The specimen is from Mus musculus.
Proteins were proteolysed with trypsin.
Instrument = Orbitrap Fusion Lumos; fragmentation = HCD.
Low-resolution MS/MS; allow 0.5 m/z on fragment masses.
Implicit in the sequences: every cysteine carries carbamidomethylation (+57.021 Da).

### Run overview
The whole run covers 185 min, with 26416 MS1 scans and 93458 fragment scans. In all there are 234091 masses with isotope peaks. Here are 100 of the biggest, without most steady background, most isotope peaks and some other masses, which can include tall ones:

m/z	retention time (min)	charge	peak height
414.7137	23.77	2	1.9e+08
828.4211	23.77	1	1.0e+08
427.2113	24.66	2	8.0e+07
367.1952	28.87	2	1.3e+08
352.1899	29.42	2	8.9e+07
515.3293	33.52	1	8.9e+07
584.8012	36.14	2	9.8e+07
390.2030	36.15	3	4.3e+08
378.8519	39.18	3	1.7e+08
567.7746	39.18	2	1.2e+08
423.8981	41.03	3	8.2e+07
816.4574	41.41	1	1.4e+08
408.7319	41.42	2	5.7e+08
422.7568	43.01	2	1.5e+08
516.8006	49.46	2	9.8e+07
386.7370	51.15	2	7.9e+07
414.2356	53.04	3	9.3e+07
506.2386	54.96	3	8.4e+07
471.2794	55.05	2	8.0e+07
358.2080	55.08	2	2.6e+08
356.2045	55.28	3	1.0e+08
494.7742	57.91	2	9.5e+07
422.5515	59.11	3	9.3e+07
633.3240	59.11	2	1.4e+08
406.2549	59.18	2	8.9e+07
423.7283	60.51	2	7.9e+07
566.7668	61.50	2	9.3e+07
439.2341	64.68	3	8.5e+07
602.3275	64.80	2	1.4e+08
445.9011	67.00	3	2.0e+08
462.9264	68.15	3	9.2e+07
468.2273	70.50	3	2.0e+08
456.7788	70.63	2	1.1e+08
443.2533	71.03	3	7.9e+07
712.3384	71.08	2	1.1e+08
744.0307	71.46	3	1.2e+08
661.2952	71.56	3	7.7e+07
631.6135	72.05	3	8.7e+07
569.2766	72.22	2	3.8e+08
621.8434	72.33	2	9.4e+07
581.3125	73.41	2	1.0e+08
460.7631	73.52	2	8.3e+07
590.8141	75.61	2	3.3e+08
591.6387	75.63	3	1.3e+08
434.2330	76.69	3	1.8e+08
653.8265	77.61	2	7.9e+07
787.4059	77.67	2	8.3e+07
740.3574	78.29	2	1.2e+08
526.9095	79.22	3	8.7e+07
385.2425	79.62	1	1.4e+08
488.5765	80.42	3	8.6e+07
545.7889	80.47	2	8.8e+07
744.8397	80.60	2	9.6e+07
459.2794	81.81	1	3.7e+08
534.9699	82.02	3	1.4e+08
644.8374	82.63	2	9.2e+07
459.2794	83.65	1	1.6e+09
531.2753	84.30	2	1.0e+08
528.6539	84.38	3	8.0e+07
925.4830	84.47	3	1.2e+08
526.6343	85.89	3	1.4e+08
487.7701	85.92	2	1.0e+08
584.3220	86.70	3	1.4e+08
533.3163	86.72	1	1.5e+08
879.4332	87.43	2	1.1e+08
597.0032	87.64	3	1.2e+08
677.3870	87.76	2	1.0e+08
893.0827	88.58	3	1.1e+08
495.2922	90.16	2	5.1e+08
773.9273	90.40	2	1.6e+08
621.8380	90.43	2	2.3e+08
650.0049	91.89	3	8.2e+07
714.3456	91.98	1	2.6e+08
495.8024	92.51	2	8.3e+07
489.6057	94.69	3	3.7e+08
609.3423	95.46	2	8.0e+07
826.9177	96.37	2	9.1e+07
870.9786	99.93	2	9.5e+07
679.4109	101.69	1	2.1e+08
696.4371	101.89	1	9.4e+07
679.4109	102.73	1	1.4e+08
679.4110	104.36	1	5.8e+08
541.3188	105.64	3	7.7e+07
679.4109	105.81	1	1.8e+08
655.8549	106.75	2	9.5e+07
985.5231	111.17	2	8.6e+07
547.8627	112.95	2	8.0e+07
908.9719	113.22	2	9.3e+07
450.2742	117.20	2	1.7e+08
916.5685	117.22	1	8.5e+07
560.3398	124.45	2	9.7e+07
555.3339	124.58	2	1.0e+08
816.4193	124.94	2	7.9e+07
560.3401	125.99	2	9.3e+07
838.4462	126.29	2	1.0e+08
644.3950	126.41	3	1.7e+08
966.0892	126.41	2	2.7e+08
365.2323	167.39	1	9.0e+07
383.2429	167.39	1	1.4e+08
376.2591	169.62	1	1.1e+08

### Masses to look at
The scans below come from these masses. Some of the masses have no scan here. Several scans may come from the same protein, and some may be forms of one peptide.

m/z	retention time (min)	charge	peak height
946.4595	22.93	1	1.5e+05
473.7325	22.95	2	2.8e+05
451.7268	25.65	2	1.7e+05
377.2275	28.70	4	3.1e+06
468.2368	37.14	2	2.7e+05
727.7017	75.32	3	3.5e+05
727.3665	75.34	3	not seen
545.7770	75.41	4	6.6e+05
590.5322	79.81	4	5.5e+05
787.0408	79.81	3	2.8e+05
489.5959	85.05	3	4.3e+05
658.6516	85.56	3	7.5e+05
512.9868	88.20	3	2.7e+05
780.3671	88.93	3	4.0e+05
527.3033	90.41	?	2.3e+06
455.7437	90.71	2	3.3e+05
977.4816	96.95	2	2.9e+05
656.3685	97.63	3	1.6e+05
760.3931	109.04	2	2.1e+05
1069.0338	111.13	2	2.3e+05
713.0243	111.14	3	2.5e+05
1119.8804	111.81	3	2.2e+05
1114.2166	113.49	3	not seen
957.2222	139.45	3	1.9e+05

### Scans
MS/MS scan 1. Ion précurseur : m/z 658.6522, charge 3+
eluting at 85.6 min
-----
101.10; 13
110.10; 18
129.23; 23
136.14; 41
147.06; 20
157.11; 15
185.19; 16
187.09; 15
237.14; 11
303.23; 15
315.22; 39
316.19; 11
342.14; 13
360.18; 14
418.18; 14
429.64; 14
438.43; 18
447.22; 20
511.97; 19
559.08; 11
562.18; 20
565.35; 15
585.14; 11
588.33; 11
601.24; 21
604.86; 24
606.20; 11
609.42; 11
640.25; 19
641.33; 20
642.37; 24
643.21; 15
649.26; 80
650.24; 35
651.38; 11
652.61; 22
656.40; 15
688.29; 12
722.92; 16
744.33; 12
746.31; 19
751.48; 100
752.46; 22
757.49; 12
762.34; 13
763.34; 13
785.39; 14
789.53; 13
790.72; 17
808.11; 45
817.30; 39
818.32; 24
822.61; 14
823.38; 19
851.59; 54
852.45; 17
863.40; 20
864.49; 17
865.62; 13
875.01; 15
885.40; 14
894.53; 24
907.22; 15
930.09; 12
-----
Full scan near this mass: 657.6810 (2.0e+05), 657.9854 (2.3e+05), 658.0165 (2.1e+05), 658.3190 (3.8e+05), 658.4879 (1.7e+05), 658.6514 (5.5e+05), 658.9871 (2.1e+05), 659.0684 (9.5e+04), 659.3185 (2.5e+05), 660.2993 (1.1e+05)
Candidate: GSQSIGCYVHDVIQDPAK
Estimated confidence: secure
Protein: Tyrosine-protein phosphatase non-receptor type 13 (Ptpn13, Q64512)
Interpreted peaks:
110.10 → imm H
136.14 → imm Y
147.06 → y1+
315.22 → y3+
342.14 → b4-H2O+
360.18 → b4+
511.97 → y9++
722.92 → y12++
751.48 → y13++
808.11 → y14++
851.59 → y15++
885.40 → y8+

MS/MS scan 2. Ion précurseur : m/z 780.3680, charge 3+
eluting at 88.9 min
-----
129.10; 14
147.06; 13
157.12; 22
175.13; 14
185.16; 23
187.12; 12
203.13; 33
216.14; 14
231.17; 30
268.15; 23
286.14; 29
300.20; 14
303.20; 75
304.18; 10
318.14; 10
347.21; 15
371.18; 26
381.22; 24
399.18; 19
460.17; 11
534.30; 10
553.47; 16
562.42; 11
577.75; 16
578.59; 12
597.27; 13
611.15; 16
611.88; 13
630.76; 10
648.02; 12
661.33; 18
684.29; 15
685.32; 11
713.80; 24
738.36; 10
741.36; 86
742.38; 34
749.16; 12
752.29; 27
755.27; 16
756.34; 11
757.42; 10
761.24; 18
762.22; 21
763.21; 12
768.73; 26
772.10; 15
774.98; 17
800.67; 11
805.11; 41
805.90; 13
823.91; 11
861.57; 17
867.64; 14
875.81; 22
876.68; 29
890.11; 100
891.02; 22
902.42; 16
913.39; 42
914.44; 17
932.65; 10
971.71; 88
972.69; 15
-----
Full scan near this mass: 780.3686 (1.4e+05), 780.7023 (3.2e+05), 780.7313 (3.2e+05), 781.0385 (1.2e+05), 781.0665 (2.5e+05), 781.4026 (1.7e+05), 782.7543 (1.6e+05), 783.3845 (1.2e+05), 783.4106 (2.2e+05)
Candidate: TESASLSQSQVN[+0.9840]GFFASHLGDR
Estimated confidence: probable
Protein: Tyrosine-protein phosphatase non-receptor type 13 (Ptpn13, Q64512)
Interpreted peaks:
157.12 → y1-H2O+
175.13 → y1+
203.13 → a2+
231.17 → b2+
300.20 → b3-H2O+
318.14 → b3+
347.21 → y3+
371.18 → b4-H2O+
460.17 → y4+
597.27 → y5+
684.29 → y6+
738.36 → y7-NH3+
755.27 → y7+
768.73 → y14++
875.81 → y16++
902.42 → y8+
932.65 → y17++

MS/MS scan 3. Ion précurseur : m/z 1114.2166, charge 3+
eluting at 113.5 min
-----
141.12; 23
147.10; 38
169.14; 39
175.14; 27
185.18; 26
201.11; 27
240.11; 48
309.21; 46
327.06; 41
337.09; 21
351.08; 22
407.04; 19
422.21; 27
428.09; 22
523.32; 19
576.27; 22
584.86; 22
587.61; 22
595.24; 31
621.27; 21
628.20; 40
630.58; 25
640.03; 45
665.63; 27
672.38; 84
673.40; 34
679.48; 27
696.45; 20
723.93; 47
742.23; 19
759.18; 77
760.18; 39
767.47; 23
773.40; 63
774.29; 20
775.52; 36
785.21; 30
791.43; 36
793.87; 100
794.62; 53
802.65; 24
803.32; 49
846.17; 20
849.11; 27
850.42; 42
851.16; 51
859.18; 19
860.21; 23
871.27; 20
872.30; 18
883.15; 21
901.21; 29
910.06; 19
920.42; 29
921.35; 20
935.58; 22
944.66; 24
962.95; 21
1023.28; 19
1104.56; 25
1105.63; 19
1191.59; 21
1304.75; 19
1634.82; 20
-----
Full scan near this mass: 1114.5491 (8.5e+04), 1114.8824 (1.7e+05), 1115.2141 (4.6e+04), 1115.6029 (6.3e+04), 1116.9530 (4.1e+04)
Candidate: SPAPMHGGNSSSPAPAASITSMLSPSFTPTSVIR
Estimated confidence: secure
Protein: Eukaryotic translation initiation factor 4E transporter (Eif4enif1, Q9EST3)
Interpreted peaks:
175.14 → y1+
185.18 → b2+
621.27 → b6+
640.03 → b14++
672.38 → y6+
673.40 → y6+ iso1
723.93 → b16++
759.18 → b17++
773.40 → y7+
774.29 → y7+ iso1
793.87 → b18-H2O++
803.32 → b18++
849.11 → b9+
850.42 → b19-H2O++
859.18 → b19++
910.06 → b20++
920.42 → y8+
921.35 → y8+ iso1
944.66 → b21-H2O++
1023.28 → b11+ or y20-H2O++
1104.56 → y10+
1105.63 → y10+ iso1
1191.59 → y11+
1304.75 → y12+

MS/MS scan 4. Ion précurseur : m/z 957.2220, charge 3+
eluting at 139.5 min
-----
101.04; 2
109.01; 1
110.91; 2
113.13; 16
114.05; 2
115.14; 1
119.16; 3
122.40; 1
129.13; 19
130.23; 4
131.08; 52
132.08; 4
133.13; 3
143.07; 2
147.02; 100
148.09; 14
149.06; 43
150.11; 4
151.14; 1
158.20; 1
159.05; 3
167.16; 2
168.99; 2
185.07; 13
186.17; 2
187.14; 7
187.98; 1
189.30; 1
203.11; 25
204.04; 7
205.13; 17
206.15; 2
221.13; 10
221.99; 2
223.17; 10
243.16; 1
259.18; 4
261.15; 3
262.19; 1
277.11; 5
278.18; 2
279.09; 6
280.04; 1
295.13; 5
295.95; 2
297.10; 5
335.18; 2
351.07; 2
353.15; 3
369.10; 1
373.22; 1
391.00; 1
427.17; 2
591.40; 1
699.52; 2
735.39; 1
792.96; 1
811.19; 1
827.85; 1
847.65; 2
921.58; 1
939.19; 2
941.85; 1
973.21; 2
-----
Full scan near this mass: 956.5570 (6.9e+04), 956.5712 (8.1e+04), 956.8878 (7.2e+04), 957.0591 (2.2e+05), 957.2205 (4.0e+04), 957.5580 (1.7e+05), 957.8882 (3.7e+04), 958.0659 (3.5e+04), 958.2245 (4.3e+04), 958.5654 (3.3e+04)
Candidate: unassigned

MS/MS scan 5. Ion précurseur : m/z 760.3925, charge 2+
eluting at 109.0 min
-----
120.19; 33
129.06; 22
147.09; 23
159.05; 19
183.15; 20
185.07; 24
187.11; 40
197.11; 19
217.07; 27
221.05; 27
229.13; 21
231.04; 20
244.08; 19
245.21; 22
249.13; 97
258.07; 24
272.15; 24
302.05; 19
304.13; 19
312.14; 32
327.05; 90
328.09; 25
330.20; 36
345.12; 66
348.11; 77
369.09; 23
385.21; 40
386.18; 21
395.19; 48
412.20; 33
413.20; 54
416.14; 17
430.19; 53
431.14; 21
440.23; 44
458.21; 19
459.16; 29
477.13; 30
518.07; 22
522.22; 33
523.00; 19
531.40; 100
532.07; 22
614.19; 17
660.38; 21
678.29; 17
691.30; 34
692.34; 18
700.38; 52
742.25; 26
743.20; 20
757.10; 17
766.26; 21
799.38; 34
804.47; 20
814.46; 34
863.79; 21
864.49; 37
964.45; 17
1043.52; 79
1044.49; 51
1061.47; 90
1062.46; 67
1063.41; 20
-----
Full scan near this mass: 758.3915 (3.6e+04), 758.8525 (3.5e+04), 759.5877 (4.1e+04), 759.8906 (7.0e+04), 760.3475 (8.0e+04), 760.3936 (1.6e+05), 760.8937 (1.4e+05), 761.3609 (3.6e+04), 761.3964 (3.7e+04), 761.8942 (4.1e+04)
Candidate: M[+15.9949]TVEPFVSLDLPR
Estimated confidence: secure
Protein: Tyrosine-protein phosphatase non-receptor type 13 (Ptpn13, Q64512)
Interpreted peaks:
221.05 → a2+
231.04 → b2-H2O+
249.13 → b2+
272.15 → y2+
330.20 → b3-H2O+
348.11 → b3+
385.21 → y3+
459.16 → b4-H2O+
477.13 → b4+
522.22 → y9++
700.38 → y6+
799.38 → y7+
1043.52 → y9+
1044.49 → y9+ iso1

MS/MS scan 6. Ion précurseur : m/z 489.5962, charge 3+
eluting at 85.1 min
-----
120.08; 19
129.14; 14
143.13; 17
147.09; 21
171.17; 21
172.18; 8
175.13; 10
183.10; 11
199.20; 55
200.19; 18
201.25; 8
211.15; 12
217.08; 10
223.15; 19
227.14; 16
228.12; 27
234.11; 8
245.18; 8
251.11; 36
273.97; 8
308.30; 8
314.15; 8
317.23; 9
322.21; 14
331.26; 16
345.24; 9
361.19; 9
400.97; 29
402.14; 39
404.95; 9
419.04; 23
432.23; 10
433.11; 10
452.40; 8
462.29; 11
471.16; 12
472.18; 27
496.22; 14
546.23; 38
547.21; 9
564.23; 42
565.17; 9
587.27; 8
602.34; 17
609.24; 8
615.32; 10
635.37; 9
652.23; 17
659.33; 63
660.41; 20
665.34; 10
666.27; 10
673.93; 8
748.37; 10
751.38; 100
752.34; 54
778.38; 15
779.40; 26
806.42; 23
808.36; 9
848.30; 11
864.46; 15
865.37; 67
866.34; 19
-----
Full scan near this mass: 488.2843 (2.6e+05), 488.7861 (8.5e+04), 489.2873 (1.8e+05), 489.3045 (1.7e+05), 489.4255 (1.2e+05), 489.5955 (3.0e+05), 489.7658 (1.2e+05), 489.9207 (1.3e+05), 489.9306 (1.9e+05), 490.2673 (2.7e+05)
Candidate: HIPESPFGLSGGLR
Estimated confidence: secure
Protein: Tyrosine-protein phosphatase non-receptor type 13 (Ptpn13, Q64512)
Interpreted peaks:
120.08 → imm F
175.13 → y1+
223.15 → a2+
234.11 → b2-NH3+
245.18 → y5++
251.11 → b2+
331.26 → b6++
345.24 → y3+
402.14 → y4+
404.95 → b7++
452.40 → y9++
472.18 → y5-NH3+
496.22 → y10++
546.23 → b5-H2O+
547.21 → b5-H2O+ iso1
564.23 → b5+
565.17 → b5+ iso1
602.34 → y6+
609.24 → y12++
659.33 → y7+
660.41 → y7+ iso1
665.34 → y13++
806.42 → y8+
808.36 → b7+
865.37 → b8+
866.34 → b8+ iso1

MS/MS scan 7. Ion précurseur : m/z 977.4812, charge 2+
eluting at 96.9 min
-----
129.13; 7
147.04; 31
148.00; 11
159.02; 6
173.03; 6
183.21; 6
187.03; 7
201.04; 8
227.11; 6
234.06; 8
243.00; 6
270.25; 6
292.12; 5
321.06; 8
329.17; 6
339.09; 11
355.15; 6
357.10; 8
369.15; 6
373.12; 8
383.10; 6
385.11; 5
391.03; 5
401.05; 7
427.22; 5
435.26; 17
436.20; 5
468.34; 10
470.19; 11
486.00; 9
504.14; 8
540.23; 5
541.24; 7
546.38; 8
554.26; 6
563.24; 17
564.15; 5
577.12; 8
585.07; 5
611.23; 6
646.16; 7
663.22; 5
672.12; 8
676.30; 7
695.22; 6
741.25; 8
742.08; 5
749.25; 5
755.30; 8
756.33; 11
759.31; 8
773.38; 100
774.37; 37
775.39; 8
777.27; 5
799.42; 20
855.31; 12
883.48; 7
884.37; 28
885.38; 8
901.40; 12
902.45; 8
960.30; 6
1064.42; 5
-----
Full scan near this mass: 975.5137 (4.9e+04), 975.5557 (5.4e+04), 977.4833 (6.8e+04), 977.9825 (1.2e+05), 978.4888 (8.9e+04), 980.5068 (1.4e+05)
Candidate: LSSSEWSLYQPLQNSSK
Estimated confidence: secure
Protein: Tyrosine-protein phosphatase non-receptor type 13 (Ptpn13, Q64512)
Interpreted peaks:
129.13 → y1-H2O+
147.04 → y1+
159.02 → imm W
173.03 → a2+
201.04 → b2+
234.06 → y2+
321.06 → y3+
357.10 → b4-H2O+
435.26 → y4+
436.20 → y4+ iso1
504.14 → b5+
563.24 → y5+
564.15 → y5+ iso1
672.12 → b6-H2O+
676.30 → y6+
749.25 → a7+
755.30 → y7-H2O+
756.33 → y7-NH3+
759.31 → b7-H2O+
773.38 → y7+
774.37 → y7+ iso1
777.27 → b7+
883.48 → y8-H2O+
884.37 → y8-NH3+
885.38 → y8-NH3+ iso1
901.40 → y8+
902.45 → y8+ iso1
1064.42 → y9+

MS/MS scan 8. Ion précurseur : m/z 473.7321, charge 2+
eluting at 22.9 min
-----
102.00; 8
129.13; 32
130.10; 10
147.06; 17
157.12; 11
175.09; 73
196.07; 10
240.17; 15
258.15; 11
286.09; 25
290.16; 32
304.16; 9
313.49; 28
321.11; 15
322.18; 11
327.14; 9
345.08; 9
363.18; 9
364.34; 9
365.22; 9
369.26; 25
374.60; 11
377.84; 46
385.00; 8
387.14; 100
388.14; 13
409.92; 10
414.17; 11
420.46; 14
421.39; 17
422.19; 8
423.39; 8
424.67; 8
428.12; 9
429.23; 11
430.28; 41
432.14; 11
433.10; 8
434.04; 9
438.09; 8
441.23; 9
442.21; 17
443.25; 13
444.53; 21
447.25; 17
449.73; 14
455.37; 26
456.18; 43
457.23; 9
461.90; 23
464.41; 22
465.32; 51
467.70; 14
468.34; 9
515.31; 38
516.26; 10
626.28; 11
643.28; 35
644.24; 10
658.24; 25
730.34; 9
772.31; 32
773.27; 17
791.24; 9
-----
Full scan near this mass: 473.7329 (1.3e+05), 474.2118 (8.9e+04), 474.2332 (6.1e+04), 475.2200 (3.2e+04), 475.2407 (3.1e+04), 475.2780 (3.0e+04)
Candidate: SSEQKPDR
Estimated confidence: secure
Protein: Tyrosine-protein phosphatase non-receptor type 13 (Ptpn13, Q64512)
Interpreted peaks:
147.06 → a2+
157.12 → y1-H2O+ or b2-H2O+
175.09 → y1+
258.15 → y4++
286.09 → b3-H2O+
290.16 → y2+
304.16 → b3+
387.14 → y3+
388.14 → y3+ iso1
414.17 → b4-H2O+
430.28 → y7++
432.14 → b4+
515.31 → y4+
516.26 → y4+ iso1
626.28 → y5-NH3+
643.28 → y5+
644.24 → y5+ iso1
772.31 → y6+ or b7+

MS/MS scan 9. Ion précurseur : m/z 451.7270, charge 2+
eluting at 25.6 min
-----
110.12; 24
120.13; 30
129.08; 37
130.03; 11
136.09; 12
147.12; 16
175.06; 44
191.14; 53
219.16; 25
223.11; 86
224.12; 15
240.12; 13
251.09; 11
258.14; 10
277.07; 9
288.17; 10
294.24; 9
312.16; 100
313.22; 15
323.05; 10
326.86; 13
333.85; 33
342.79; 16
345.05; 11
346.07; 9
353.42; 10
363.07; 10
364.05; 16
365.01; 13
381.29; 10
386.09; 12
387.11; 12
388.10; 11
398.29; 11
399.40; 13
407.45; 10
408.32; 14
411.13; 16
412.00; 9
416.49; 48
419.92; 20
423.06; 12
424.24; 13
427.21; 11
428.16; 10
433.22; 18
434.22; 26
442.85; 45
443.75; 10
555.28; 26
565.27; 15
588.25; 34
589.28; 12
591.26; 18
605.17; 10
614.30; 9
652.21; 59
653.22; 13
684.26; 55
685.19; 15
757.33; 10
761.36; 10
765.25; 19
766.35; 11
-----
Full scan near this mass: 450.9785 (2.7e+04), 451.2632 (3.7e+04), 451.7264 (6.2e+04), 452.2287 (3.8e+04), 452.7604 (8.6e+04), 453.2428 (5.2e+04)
Candidate: AFEKDHR
Estimated confidence: secure
Protein: Eukaryotic translation initiation factor 4E transporter (Eif4enif1, Q9EST3)
Interpreted peaks:
110.12 → imm H
120.13 → imm F
175.06 → y1+
191.14 → a2+
219.16 → b2+
312.16 → y2+
342.79 → y5++
416.49 → y6++
427.21 → y3+
442.85 → p-H2O++
555.28 → y4+
591.26 → b5+
684.26 → y5+
685.19 → y5+ iso1

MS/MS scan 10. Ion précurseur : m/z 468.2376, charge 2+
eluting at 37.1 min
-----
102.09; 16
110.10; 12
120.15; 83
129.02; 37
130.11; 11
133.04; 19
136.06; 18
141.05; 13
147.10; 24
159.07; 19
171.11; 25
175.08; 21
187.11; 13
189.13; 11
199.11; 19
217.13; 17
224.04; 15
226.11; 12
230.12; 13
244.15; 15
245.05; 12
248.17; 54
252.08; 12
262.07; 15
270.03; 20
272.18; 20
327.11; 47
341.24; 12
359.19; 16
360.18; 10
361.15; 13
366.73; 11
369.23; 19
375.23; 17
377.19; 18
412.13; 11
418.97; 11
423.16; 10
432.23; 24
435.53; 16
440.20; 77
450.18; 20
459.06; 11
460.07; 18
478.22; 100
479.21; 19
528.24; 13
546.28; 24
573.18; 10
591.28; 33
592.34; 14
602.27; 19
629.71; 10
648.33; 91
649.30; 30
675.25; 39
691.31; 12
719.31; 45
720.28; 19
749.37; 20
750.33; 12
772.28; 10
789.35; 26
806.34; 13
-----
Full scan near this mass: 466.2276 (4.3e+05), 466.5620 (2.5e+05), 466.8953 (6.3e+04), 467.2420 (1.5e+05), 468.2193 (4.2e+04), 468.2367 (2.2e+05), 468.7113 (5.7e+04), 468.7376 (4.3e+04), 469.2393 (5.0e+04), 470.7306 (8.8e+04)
Candidate: ESAGLTETK
Estimated confidence: secure
Protein: Tyrosine-protein phosphatase non-receptor type 13 (Ptpn13, Q64512)
Interpreted peaks:
102.09 → a1+
129.02 → y1-H2O+
147.10 → y1+
189.13 → a2+
199.11 → b2-H2O+
217.13 → b2+
230.12 → y2-H2O+
248.17 → y2+
270.03 → b3-H2O+
327.11 → b4-H2O+
359.19 → y3-H2O+
377.19 → y3+
440.20 → b5-H2O+
478.22 → y4+
479.21 → y4+ iso1
591.28 → y5+
592.34 → y5+ iso1
648.33 → y6+
649.30 → y6+ iso1
719.31 → y7+
720.28 → y7+ iso1
789.35 → b8+
806.34 → y8+

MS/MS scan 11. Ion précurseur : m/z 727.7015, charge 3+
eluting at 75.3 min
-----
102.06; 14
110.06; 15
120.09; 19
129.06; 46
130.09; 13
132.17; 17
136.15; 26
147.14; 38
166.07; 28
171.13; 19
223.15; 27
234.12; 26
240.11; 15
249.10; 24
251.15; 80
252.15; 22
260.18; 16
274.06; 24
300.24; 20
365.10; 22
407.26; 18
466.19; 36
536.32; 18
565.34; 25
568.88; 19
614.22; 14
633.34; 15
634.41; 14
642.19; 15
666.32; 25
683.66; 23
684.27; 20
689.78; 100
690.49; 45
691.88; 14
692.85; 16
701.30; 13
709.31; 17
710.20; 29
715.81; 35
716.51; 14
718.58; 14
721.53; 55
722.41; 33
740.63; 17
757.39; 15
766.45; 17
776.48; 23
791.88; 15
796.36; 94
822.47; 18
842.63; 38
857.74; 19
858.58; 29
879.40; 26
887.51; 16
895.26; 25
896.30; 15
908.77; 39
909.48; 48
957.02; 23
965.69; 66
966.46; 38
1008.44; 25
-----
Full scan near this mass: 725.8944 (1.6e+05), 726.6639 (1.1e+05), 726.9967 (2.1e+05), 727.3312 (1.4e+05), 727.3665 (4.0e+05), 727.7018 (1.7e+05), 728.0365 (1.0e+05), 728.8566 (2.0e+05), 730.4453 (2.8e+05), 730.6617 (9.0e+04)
Candidate: LHNTYAGASEKETELEFLK picked at isotope +1
Estimated confidence: secure
Protein: Tyrosine-protein phosphatase non-receptor type 13 (Ptpn13, Q64512)
Interpreted peaks:
110.06 → imm H
120.09 → imm F
129.06 → y1-H2O+
136.15 → imm Y
147.14 → y1+
223.15 → a2+
251.15 → b2+
260.18 → y2+
365.10 → b3+
407.26 → y3+
466.19 → b4+
536.32 → y4+
568.88 → y9++
633.34 → y10++
689.78 → y18+++
692.85 → b13-H2O++
721.53 → p-H2O+++
757.39 → b7+ or b14-H2O++
766.45 → b14++
776.48 → y14++
857.74 → y15++
879.40 → y7+
887.51 → b16++
908.77 → y16++
965.69 → y17++
1008.44 → y8+

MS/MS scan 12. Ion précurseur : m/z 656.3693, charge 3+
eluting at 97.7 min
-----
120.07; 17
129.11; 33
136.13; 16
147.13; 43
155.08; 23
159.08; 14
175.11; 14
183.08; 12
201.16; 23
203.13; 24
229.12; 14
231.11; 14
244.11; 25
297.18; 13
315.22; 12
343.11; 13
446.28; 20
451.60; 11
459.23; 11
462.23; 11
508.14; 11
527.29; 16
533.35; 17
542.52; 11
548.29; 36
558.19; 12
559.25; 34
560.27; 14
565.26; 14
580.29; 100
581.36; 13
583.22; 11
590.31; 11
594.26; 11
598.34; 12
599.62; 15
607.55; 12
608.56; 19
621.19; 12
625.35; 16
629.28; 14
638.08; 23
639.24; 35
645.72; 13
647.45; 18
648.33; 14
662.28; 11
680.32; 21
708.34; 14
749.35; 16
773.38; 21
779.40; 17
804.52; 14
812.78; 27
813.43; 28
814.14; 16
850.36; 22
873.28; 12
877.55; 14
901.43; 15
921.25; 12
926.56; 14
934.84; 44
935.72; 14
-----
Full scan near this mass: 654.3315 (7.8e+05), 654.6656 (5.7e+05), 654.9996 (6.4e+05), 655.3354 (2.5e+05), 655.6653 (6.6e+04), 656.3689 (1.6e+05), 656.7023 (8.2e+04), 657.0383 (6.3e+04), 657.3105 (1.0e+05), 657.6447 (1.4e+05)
Candidate: VN[+0.9840]GAPLKGLSQQDVISALR
Estimated confidence: uncertain
Not ruled out: VNGAPLKGLSQ[+0.9840]QDVISALR [outside chance]; VNGAPLKGLSQQ[+0.9840]DVISALR [outside chance]
Protein: Tyrosine-protein phosphatase non-receptor type 13 (Ptpn13, Q64512)
Interpreted peaks, assuming the first:
175.11 → y1+
244.11 → a3+
343.11 → b4+
446.28 → y4+
559.25 → y5+
560.27 → y5+ iso1
773.38 → y7+
901.43 → y8+
934.84 → y18++

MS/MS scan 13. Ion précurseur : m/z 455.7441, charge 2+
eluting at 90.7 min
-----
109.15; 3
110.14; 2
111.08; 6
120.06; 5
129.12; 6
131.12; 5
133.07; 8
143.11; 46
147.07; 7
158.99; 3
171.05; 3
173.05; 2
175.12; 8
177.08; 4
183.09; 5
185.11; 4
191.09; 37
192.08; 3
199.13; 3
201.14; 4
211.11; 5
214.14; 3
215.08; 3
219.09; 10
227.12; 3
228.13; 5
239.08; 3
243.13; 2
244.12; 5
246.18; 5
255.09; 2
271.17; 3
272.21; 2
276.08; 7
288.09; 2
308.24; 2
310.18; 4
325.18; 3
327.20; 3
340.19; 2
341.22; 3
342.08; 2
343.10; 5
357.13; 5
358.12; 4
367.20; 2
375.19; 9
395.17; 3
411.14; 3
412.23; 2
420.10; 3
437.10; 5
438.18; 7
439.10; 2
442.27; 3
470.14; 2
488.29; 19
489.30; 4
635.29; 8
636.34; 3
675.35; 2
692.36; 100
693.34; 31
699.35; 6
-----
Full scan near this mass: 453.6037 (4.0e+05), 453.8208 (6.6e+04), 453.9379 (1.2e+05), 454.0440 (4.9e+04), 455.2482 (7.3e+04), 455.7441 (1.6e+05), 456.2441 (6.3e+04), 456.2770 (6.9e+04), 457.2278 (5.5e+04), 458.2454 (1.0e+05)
Candidate: SMGFLSIR
Estimated confidence: secure
Protein: Tyrosine-protein phosphatase non-receptor type 13 (Ptpn13, Q64512)
Interpreted peaks:
120.06 → imm F
175.12 → y1+
191.09 → a2+
201.14 → b2-H2O+
219.09 → b2+
271.17 → y2-NH3+
276.08 → b3+
288.09 → y2+
375.19 → y3+
488.29 → y4+
489.30 → y4+ iso1
635.29 → y5+
636.34 → y5+ iso1
675.35 → y6-NH3+
692.36 → y6+
693.34 → y6+ iso1

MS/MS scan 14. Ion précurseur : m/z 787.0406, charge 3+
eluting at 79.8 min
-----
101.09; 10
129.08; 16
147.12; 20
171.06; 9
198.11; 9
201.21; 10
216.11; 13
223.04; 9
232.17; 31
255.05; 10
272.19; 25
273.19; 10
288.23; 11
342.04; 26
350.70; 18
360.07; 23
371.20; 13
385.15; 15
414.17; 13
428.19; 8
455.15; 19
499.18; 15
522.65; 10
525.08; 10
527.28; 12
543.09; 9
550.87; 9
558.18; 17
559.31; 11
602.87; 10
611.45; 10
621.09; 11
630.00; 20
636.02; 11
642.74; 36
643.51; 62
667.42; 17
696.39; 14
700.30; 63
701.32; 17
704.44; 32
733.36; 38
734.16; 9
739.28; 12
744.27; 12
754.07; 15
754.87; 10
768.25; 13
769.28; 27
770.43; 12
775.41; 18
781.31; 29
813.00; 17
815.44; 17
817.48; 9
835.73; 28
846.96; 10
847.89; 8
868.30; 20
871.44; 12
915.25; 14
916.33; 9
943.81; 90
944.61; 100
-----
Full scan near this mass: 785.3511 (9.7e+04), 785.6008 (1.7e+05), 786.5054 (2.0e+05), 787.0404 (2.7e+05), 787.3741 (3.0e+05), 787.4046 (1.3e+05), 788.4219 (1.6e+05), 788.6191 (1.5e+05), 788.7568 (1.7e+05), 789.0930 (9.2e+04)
Against scan 1, the neutral mass is about 385.17 Da heavier. The peaks in common include scan 1's b4+. Moved by the same mass, divided by the ion's charge: that scan's y3+ to 700.30 (y7+ here), y9++ to 704.44 (y13++ here).
Candidate: GSQSIGCYVHDVIQDPAKGDGR
Estimated confidence: secure
Protein: Tyrosine-protein phosphatase non-receptor type 13 (Ptpn13, Q64512)
Interpreted peaks:
232.17 → y2+
255.05 → b3-H2O+
360.07 → b4+
455.15 → b5-H2O+
602.87 → b11++
636.02 → y12++
643.51 → b12-H2O++
700.30 → y7+
701.32 → y7+ iso1
704.44 → y13++
754.07 → y14++
781.31 → p-H2O+++
815.44 → y8+
835.73 → y15++
943.81 → y17++ or y9+

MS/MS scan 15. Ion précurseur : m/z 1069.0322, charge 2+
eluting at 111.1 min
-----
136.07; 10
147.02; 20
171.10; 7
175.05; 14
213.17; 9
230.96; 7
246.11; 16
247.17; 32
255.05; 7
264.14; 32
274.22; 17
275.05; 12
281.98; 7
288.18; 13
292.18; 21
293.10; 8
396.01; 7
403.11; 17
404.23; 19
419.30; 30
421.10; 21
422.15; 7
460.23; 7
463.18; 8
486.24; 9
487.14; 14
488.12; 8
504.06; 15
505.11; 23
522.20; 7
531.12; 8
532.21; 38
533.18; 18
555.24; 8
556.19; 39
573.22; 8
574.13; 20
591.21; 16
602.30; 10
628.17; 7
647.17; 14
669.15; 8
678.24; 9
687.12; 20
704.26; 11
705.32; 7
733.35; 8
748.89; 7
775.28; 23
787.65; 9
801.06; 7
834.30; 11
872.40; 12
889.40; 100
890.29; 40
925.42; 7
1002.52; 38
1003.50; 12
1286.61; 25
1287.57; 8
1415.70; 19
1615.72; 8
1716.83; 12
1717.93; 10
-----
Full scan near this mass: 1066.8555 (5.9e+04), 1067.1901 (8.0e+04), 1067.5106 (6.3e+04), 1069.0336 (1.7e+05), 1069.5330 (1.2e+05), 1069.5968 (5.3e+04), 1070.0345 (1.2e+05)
Candidate: QYETSLEGNLINQDIMLR
Estimated confidence: secure
Protein: Tyrosine-protein phosphatase non-receptor type 13 (Ptpn13, Q64512)
Interpreted peaks:
136.07 → imm Y
175.05 → y1+
264.14 → a2+
288.18 → y2+
292.18 → b2+
403.11 → b3-H2O+
404.23 → b3-NH3+
419.30 → y3+
421.10 → b3+
422.15 → b3+ iso1
504.06 → b4-H2O+
505.11 → b4-NH3+
522.20 → b4+
532.21 → y4+
533.18 → y4+ iso1
591.21 → b5-H2O+
647.17 → y5+
704.26 → b6-H2O+
775.28 → y6+
834.30 → b7-NH3+
872.40 → y7-NH3+
889.40 → y7+
890.29 → y7+ iso1
1002.52 → y8+
1003.50 → y8+ iso1
1286.61 → y11+
1287.57 → y11+ iso1
1415.70 → y12+
1615.72 → y14+
1716.83 → y15+
1717.93 → y15+ iso1

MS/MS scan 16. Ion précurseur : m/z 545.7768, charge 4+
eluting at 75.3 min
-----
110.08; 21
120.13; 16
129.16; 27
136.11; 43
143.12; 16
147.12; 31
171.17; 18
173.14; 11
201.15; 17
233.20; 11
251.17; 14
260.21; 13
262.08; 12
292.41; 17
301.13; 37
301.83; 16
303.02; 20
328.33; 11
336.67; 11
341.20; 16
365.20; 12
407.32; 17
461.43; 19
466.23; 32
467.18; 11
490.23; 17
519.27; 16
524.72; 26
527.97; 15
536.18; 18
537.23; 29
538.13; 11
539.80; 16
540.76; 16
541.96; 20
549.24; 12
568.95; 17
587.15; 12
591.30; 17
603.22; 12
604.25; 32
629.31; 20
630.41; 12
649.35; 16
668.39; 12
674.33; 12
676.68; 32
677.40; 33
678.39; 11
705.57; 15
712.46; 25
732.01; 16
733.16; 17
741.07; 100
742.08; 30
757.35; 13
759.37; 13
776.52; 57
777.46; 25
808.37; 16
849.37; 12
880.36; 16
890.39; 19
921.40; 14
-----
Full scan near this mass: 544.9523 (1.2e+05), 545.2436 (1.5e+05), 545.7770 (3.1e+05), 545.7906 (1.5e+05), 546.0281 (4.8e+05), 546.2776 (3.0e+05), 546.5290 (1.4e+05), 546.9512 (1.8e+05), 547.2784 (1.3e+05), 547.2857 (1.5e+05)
Candidate: LHNTYAGASEKETELEFLK
Estimated confidence: secure
Protein: Tyrosine-protein phosphatase non-receptor type 13 (Ptpn13, Q64512)
Interpreted peaks:
110.08 → imm H
120.13 → imm F
136.11 → imm Y
147.12 → y1+
251.17 → b2+
260.21 → y2+
365.20 → b3+
407.32 → y3+
466.23 → b4+
467.18 → b4+ iso1
519.27 → y4-NH3+
536.18 → y4+
568.95 → y9++
587.15 → b11++
629.31 → b5+
649.35 → y5+
676.68 → y11++
712.46 → y12++
741.07 → y13++
757.35 → b7+
776.52 → y14++

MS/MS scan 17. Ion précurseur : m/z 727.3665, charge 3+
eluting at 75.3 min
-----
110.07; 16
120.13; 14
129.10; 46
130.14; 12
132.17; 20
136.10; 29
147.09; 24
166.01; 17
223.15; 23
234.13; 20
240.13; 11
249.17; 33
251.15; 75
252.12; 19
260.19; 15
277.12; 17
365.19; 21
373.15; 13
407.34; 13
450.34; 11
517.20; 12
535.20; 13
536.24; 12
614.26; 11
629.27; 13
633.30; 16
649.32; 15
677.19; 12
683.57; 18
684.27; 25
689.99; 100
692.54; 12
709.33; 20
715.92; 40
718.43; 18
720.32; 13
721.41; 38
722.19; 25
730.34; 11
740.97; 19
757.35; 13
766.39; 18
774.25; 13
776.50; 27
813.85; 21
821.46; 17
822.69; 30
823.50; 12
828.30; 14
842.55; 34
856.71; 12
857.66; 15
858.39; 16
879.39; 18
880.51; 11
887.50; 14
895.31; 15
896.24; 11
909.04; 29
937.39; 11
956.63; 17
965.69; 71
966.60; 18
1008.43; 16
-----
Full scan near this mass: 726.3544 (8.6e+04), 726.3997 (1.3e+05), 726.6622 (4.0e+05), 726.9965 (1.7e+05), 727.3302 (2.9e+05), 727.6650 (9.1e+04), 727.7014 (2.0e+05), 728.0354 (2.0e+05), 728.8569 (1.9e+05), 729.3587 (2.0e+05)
Same neutral mass as scan 16, at another charge and at about the same time. Shared peaks include scan 16's b5+, b7+, y1+, y2+, y3+, y5+, y13++ and y14++.
Candidate: LHNTYAGASEKETELEFLK
Estimated confidence: secure
Protein: Tyrosine-protein phosphatase non-receptor type 13 (Ptpn13, Q64512)
Interpreted peaks:
110.07 → imm H
120.13 → imm F
129.10 → y1-H2O+
136.10 → imm Y
147.09 → y1+
223.15 → a2+
251.15 → b2+
260.19 → y2+
365.19 → b3+
407.34 → y3+
629.27 → b5+
633.30 → y10++
649.32 → y5+
677.19 → y11++
689.99 → y18+++
721.41 → p-H2O+++
740.97 → y13++
757.35 → b7+
766.39 → b14++
776.50 → y14++
828.30 → b8+
858.39 → y15++
879.39 → y7+
880.51 → y7+ iso1
887.50 → b16++
965.69 → y17++
1008.43 → y8+

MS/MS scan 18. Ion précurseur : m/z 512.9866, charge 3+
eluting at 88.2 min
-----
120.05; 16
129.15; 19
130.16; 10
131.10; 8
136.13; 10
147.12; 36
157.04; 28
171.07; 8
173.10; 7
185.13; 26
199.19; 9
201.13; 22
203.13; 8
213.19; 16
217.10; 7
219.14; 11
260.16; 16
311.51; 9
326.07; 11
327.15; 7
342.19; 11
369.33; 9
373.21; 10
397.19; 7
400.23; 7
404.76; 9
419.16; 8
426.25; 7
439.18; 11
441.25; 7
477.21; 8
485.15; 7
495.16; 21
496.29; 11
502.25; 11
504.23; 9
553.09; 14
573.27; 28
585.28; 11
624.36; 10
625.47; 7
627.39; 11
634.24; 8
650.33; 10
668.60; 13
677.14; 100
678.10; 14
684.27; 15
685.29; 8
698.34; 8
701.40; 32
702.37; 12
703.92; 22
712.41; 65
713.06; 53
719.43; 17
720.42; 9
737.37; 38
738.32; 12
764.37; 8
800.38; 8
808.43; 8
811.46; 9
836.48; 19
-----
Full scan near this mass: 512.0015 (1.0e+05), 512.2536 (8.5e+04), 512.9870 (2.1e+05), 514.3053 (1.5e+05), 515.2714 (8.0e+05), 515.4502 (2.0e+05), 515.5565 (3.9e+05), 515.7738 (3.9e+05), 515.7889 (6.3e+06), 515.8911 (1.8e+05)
Candidate: LAVRPLSVQAEILK
Estimated confidence: secure
Protein: Tyrosine-protein phosphatase non-receptor type 13 (Ptpn13, Q64512)
Interpreted peaks:
147.12 → y1+
157.04 → a2+
185.13 → b2+
260.16 → y2+
369.33 → b7++
373.21 → y3+
502.25 → y4+
573.27 → y5+
627.39 → y11++
650.33 → b6+
677.14 → y12++
701.40 → y6+
702.37 → y6+ iso1
712.41 → y13++
719.43 → b7-H2O+
720.42 → b7-H2O+ iso1
737.37 → b7+
738.32 → b7+ iso1
800.38 → y7+
836.48 → b8+

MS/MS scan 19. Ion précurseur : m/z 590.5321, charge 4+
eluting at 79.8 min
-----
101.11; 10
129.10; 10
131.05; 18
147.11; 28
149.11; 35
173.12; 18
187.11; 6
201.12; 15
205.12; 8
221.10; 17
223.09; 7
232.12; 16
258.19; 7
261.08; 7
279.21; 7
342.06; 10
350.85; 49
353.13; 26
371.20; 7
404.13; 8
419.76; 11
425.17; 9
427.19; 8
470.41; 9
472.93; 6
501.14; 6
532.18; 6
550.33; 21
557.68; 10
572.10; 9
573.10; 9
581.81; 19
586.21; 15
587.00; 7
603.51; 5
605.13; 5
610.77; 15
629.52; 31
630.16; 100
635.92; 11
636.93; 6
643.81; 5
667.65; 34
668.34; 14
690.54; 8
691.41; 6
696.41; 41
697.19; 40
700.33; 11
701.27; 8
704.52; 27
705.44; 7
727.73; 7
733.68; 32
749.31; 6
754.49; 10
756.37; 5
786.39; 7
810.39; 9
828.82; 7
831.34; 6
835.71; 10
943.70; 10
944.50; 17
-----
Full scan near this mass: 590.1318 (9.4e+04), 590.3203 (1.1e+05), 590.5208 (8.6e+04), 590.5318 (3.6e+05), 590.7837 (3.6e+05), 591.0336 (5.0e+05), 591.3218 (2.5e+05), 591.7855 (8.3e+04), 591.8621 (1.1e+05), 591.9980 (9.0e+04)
Same neutral mass as scan 14, at another charge and at about the same time. The peaks in common include that scan's y2+, y7+, y12++, y13++ and y15++.
Candidate: GSQSIGCYVHDVIQDPAKGDGR
Estimated confidence: secure
Protein: Tyrosine-protein phosphatase non-receptor type 13 (Ptpn13, Q64512)
Interpreted peaks:
232.12 → y2+
342.06 → b4-H2O+
350.85 → y7++
404.13 → y4+
532.18 → y5+
557.68 → y15+++
603.51 → y6+
610.77 → y16+++
635.92 → y12++
667.65 → y18+++
696.41 → y19+++
700.33 → y7+
704.52 → y13++
835.71 → y15++
943.70 → y9+ or y17++

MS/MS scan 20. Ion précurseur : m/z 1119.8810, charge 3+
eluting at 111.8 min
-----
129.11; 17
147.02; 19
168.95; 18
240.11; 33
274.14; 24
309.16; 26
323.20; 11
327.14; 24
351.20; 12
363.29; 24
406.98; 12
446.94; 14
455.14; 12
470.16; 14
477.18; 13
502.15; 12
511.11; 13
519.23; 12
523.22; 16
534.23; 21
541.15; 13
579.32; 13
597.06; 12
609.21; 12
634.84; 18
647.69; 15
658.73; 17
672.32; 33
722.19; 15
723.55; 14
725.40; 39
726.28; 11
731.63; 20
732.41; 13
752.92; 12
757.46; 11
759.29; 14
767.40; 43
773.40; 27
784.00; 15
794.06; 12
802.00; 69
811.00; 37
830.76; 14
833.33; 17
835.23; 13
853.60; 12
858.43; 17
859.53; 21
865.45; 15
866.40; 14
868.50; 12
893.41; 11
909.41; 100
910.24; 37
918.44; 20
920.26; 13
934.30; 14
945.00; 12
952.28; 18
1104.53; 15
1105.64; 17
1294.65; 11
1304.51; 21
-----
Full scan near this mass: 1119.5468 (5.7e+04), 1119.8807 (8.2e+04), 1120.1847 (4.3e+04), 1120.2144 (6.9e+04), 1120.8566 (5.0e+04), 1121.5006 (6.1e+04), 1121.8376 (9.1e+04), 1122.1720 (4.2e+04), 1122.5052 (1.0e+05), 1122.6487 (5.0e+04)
Candidate: SPAPM[+15.9949]HGGNSSSPAPAASITSMLSPSFTPTSVIR picked at isotope +1
Estimated confidence: favoured
Not ruled out: SP[+15.9949]APMHGGNSSSPAPAASITSMLSPSFTPTSVIR picked at isotope +1 [outside chance]; SPAP[+15.9949]MHGGNSSSPAPAASITSMLSPSFTPTSVIR picked at isotope +1 [outside chance]
Protein: Eukaryotic translation initiation factor 4E transporter (Eif4enif1, Q9EST3)
Interpreted peaks, assuming the first:
609.21 → a6+
647.69 → b14++
672.32 → y6+
767.40 → b17++
773.40 → y7+
802.00 → b18-H2O++
811.00 → b18++
858.43 → b19-H2O++
865.45 → b9+
909.41 → b20-NH3++ or b20-H2O++
920.26 → y8+
934.30 → b10-H2O+
952.28 → b10+
1104.53 → y10+
1294.65 → b14+ or y26-H2O++
1304.51 → y12+

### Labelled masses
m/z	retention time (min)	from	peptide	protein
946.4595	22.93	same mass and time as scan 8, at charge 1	SSEQKPDR	Ptpn13
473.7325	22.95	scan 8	SSEQKPDR	Ptpn13
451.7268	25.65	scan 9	AFEKDHR	Eif4enif1
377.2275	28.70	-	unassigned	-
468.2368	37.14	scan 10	ESAGLTETK	Ptpn13
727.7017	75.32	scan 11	LHNTYAGASEKETELEFLK picked at isotope +1	Ptpn13
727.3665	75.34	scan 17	LHNTYAGASEKETELEFLK	Ptpn13
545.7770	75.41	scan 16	LHNTYAGASEKETELEFLK	Ptpn13
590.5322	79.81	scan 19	GSQSIGCYVHDVIQDPAKGDGR	Ptpn13
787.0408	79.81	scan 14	GSQSIGCYVHDVIQDPAKGDGR	Ptpn13
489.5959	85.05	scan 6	HIPESPFGLSGGLR	Ptpn13
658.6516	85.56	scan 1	GSQSIGCYVHDVIQDPAK	Ptpn13
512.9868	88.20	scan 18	LAVRPLSVQAEILK	Ptpn13
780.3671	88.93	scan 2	TESASLSQSQVN[+0.9840]GFFASHLGDR	Ptpn13
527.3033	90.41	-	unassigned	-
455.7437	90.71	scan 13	SMGFLSIR	Ptpn13
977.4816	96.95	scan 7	LSSSEWSLYQPLQNSSK	Ptpn13
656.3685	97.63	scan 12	VN[+0.9840]GAPLKGLSQQDVISALR (site uncertain)	Ptpn13
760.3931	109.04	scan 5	M[+15.9949]TVEPFVSLDLPR	Ptpn13
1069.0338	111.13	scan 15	QYETSLEGNLINQDIMLR	Ptpn13
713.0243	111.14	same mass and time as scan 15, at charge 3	QYETSLEGNLINQDIMLR	Ptpn13
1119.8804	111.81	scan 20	SPAPM[+15.9949]HGGNSSSPAPAASITSMLSPSFTPTSVIR picked at isotope +1 (site uncertain)	Eif4enif1
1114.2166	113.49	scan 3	SPAPMHGGNSSSPAPAASITSMLSPSFTPTSVIR	Eif4enif1
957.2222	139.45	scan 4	unassigned	-

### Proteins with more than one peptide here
- Scans 1, 2, 5, 6, 7, 8, 10, 11, 12, 13, 14, 15, 16, 17, 18 and 19: 13 peptides of Tyrosine-protein phosphatase non-receptor type 13 (Ptpn13, Q64512). These scans cover residues 189-196, 240-247, 455-472, 537-549, 743-761, 913-926, 928-944, 1217-1230, 1241-1262, 1547-1565, 1782-1803 and 2006-2014 of its 2453 residues.
- Scans 3, 9 and 20: 2 peptides of Eukaryotic translation initiation factor 4E transporter (Eif4enif1, Q9EST3). These scans cover residues 164-170 and 669-702 of its 983 residues.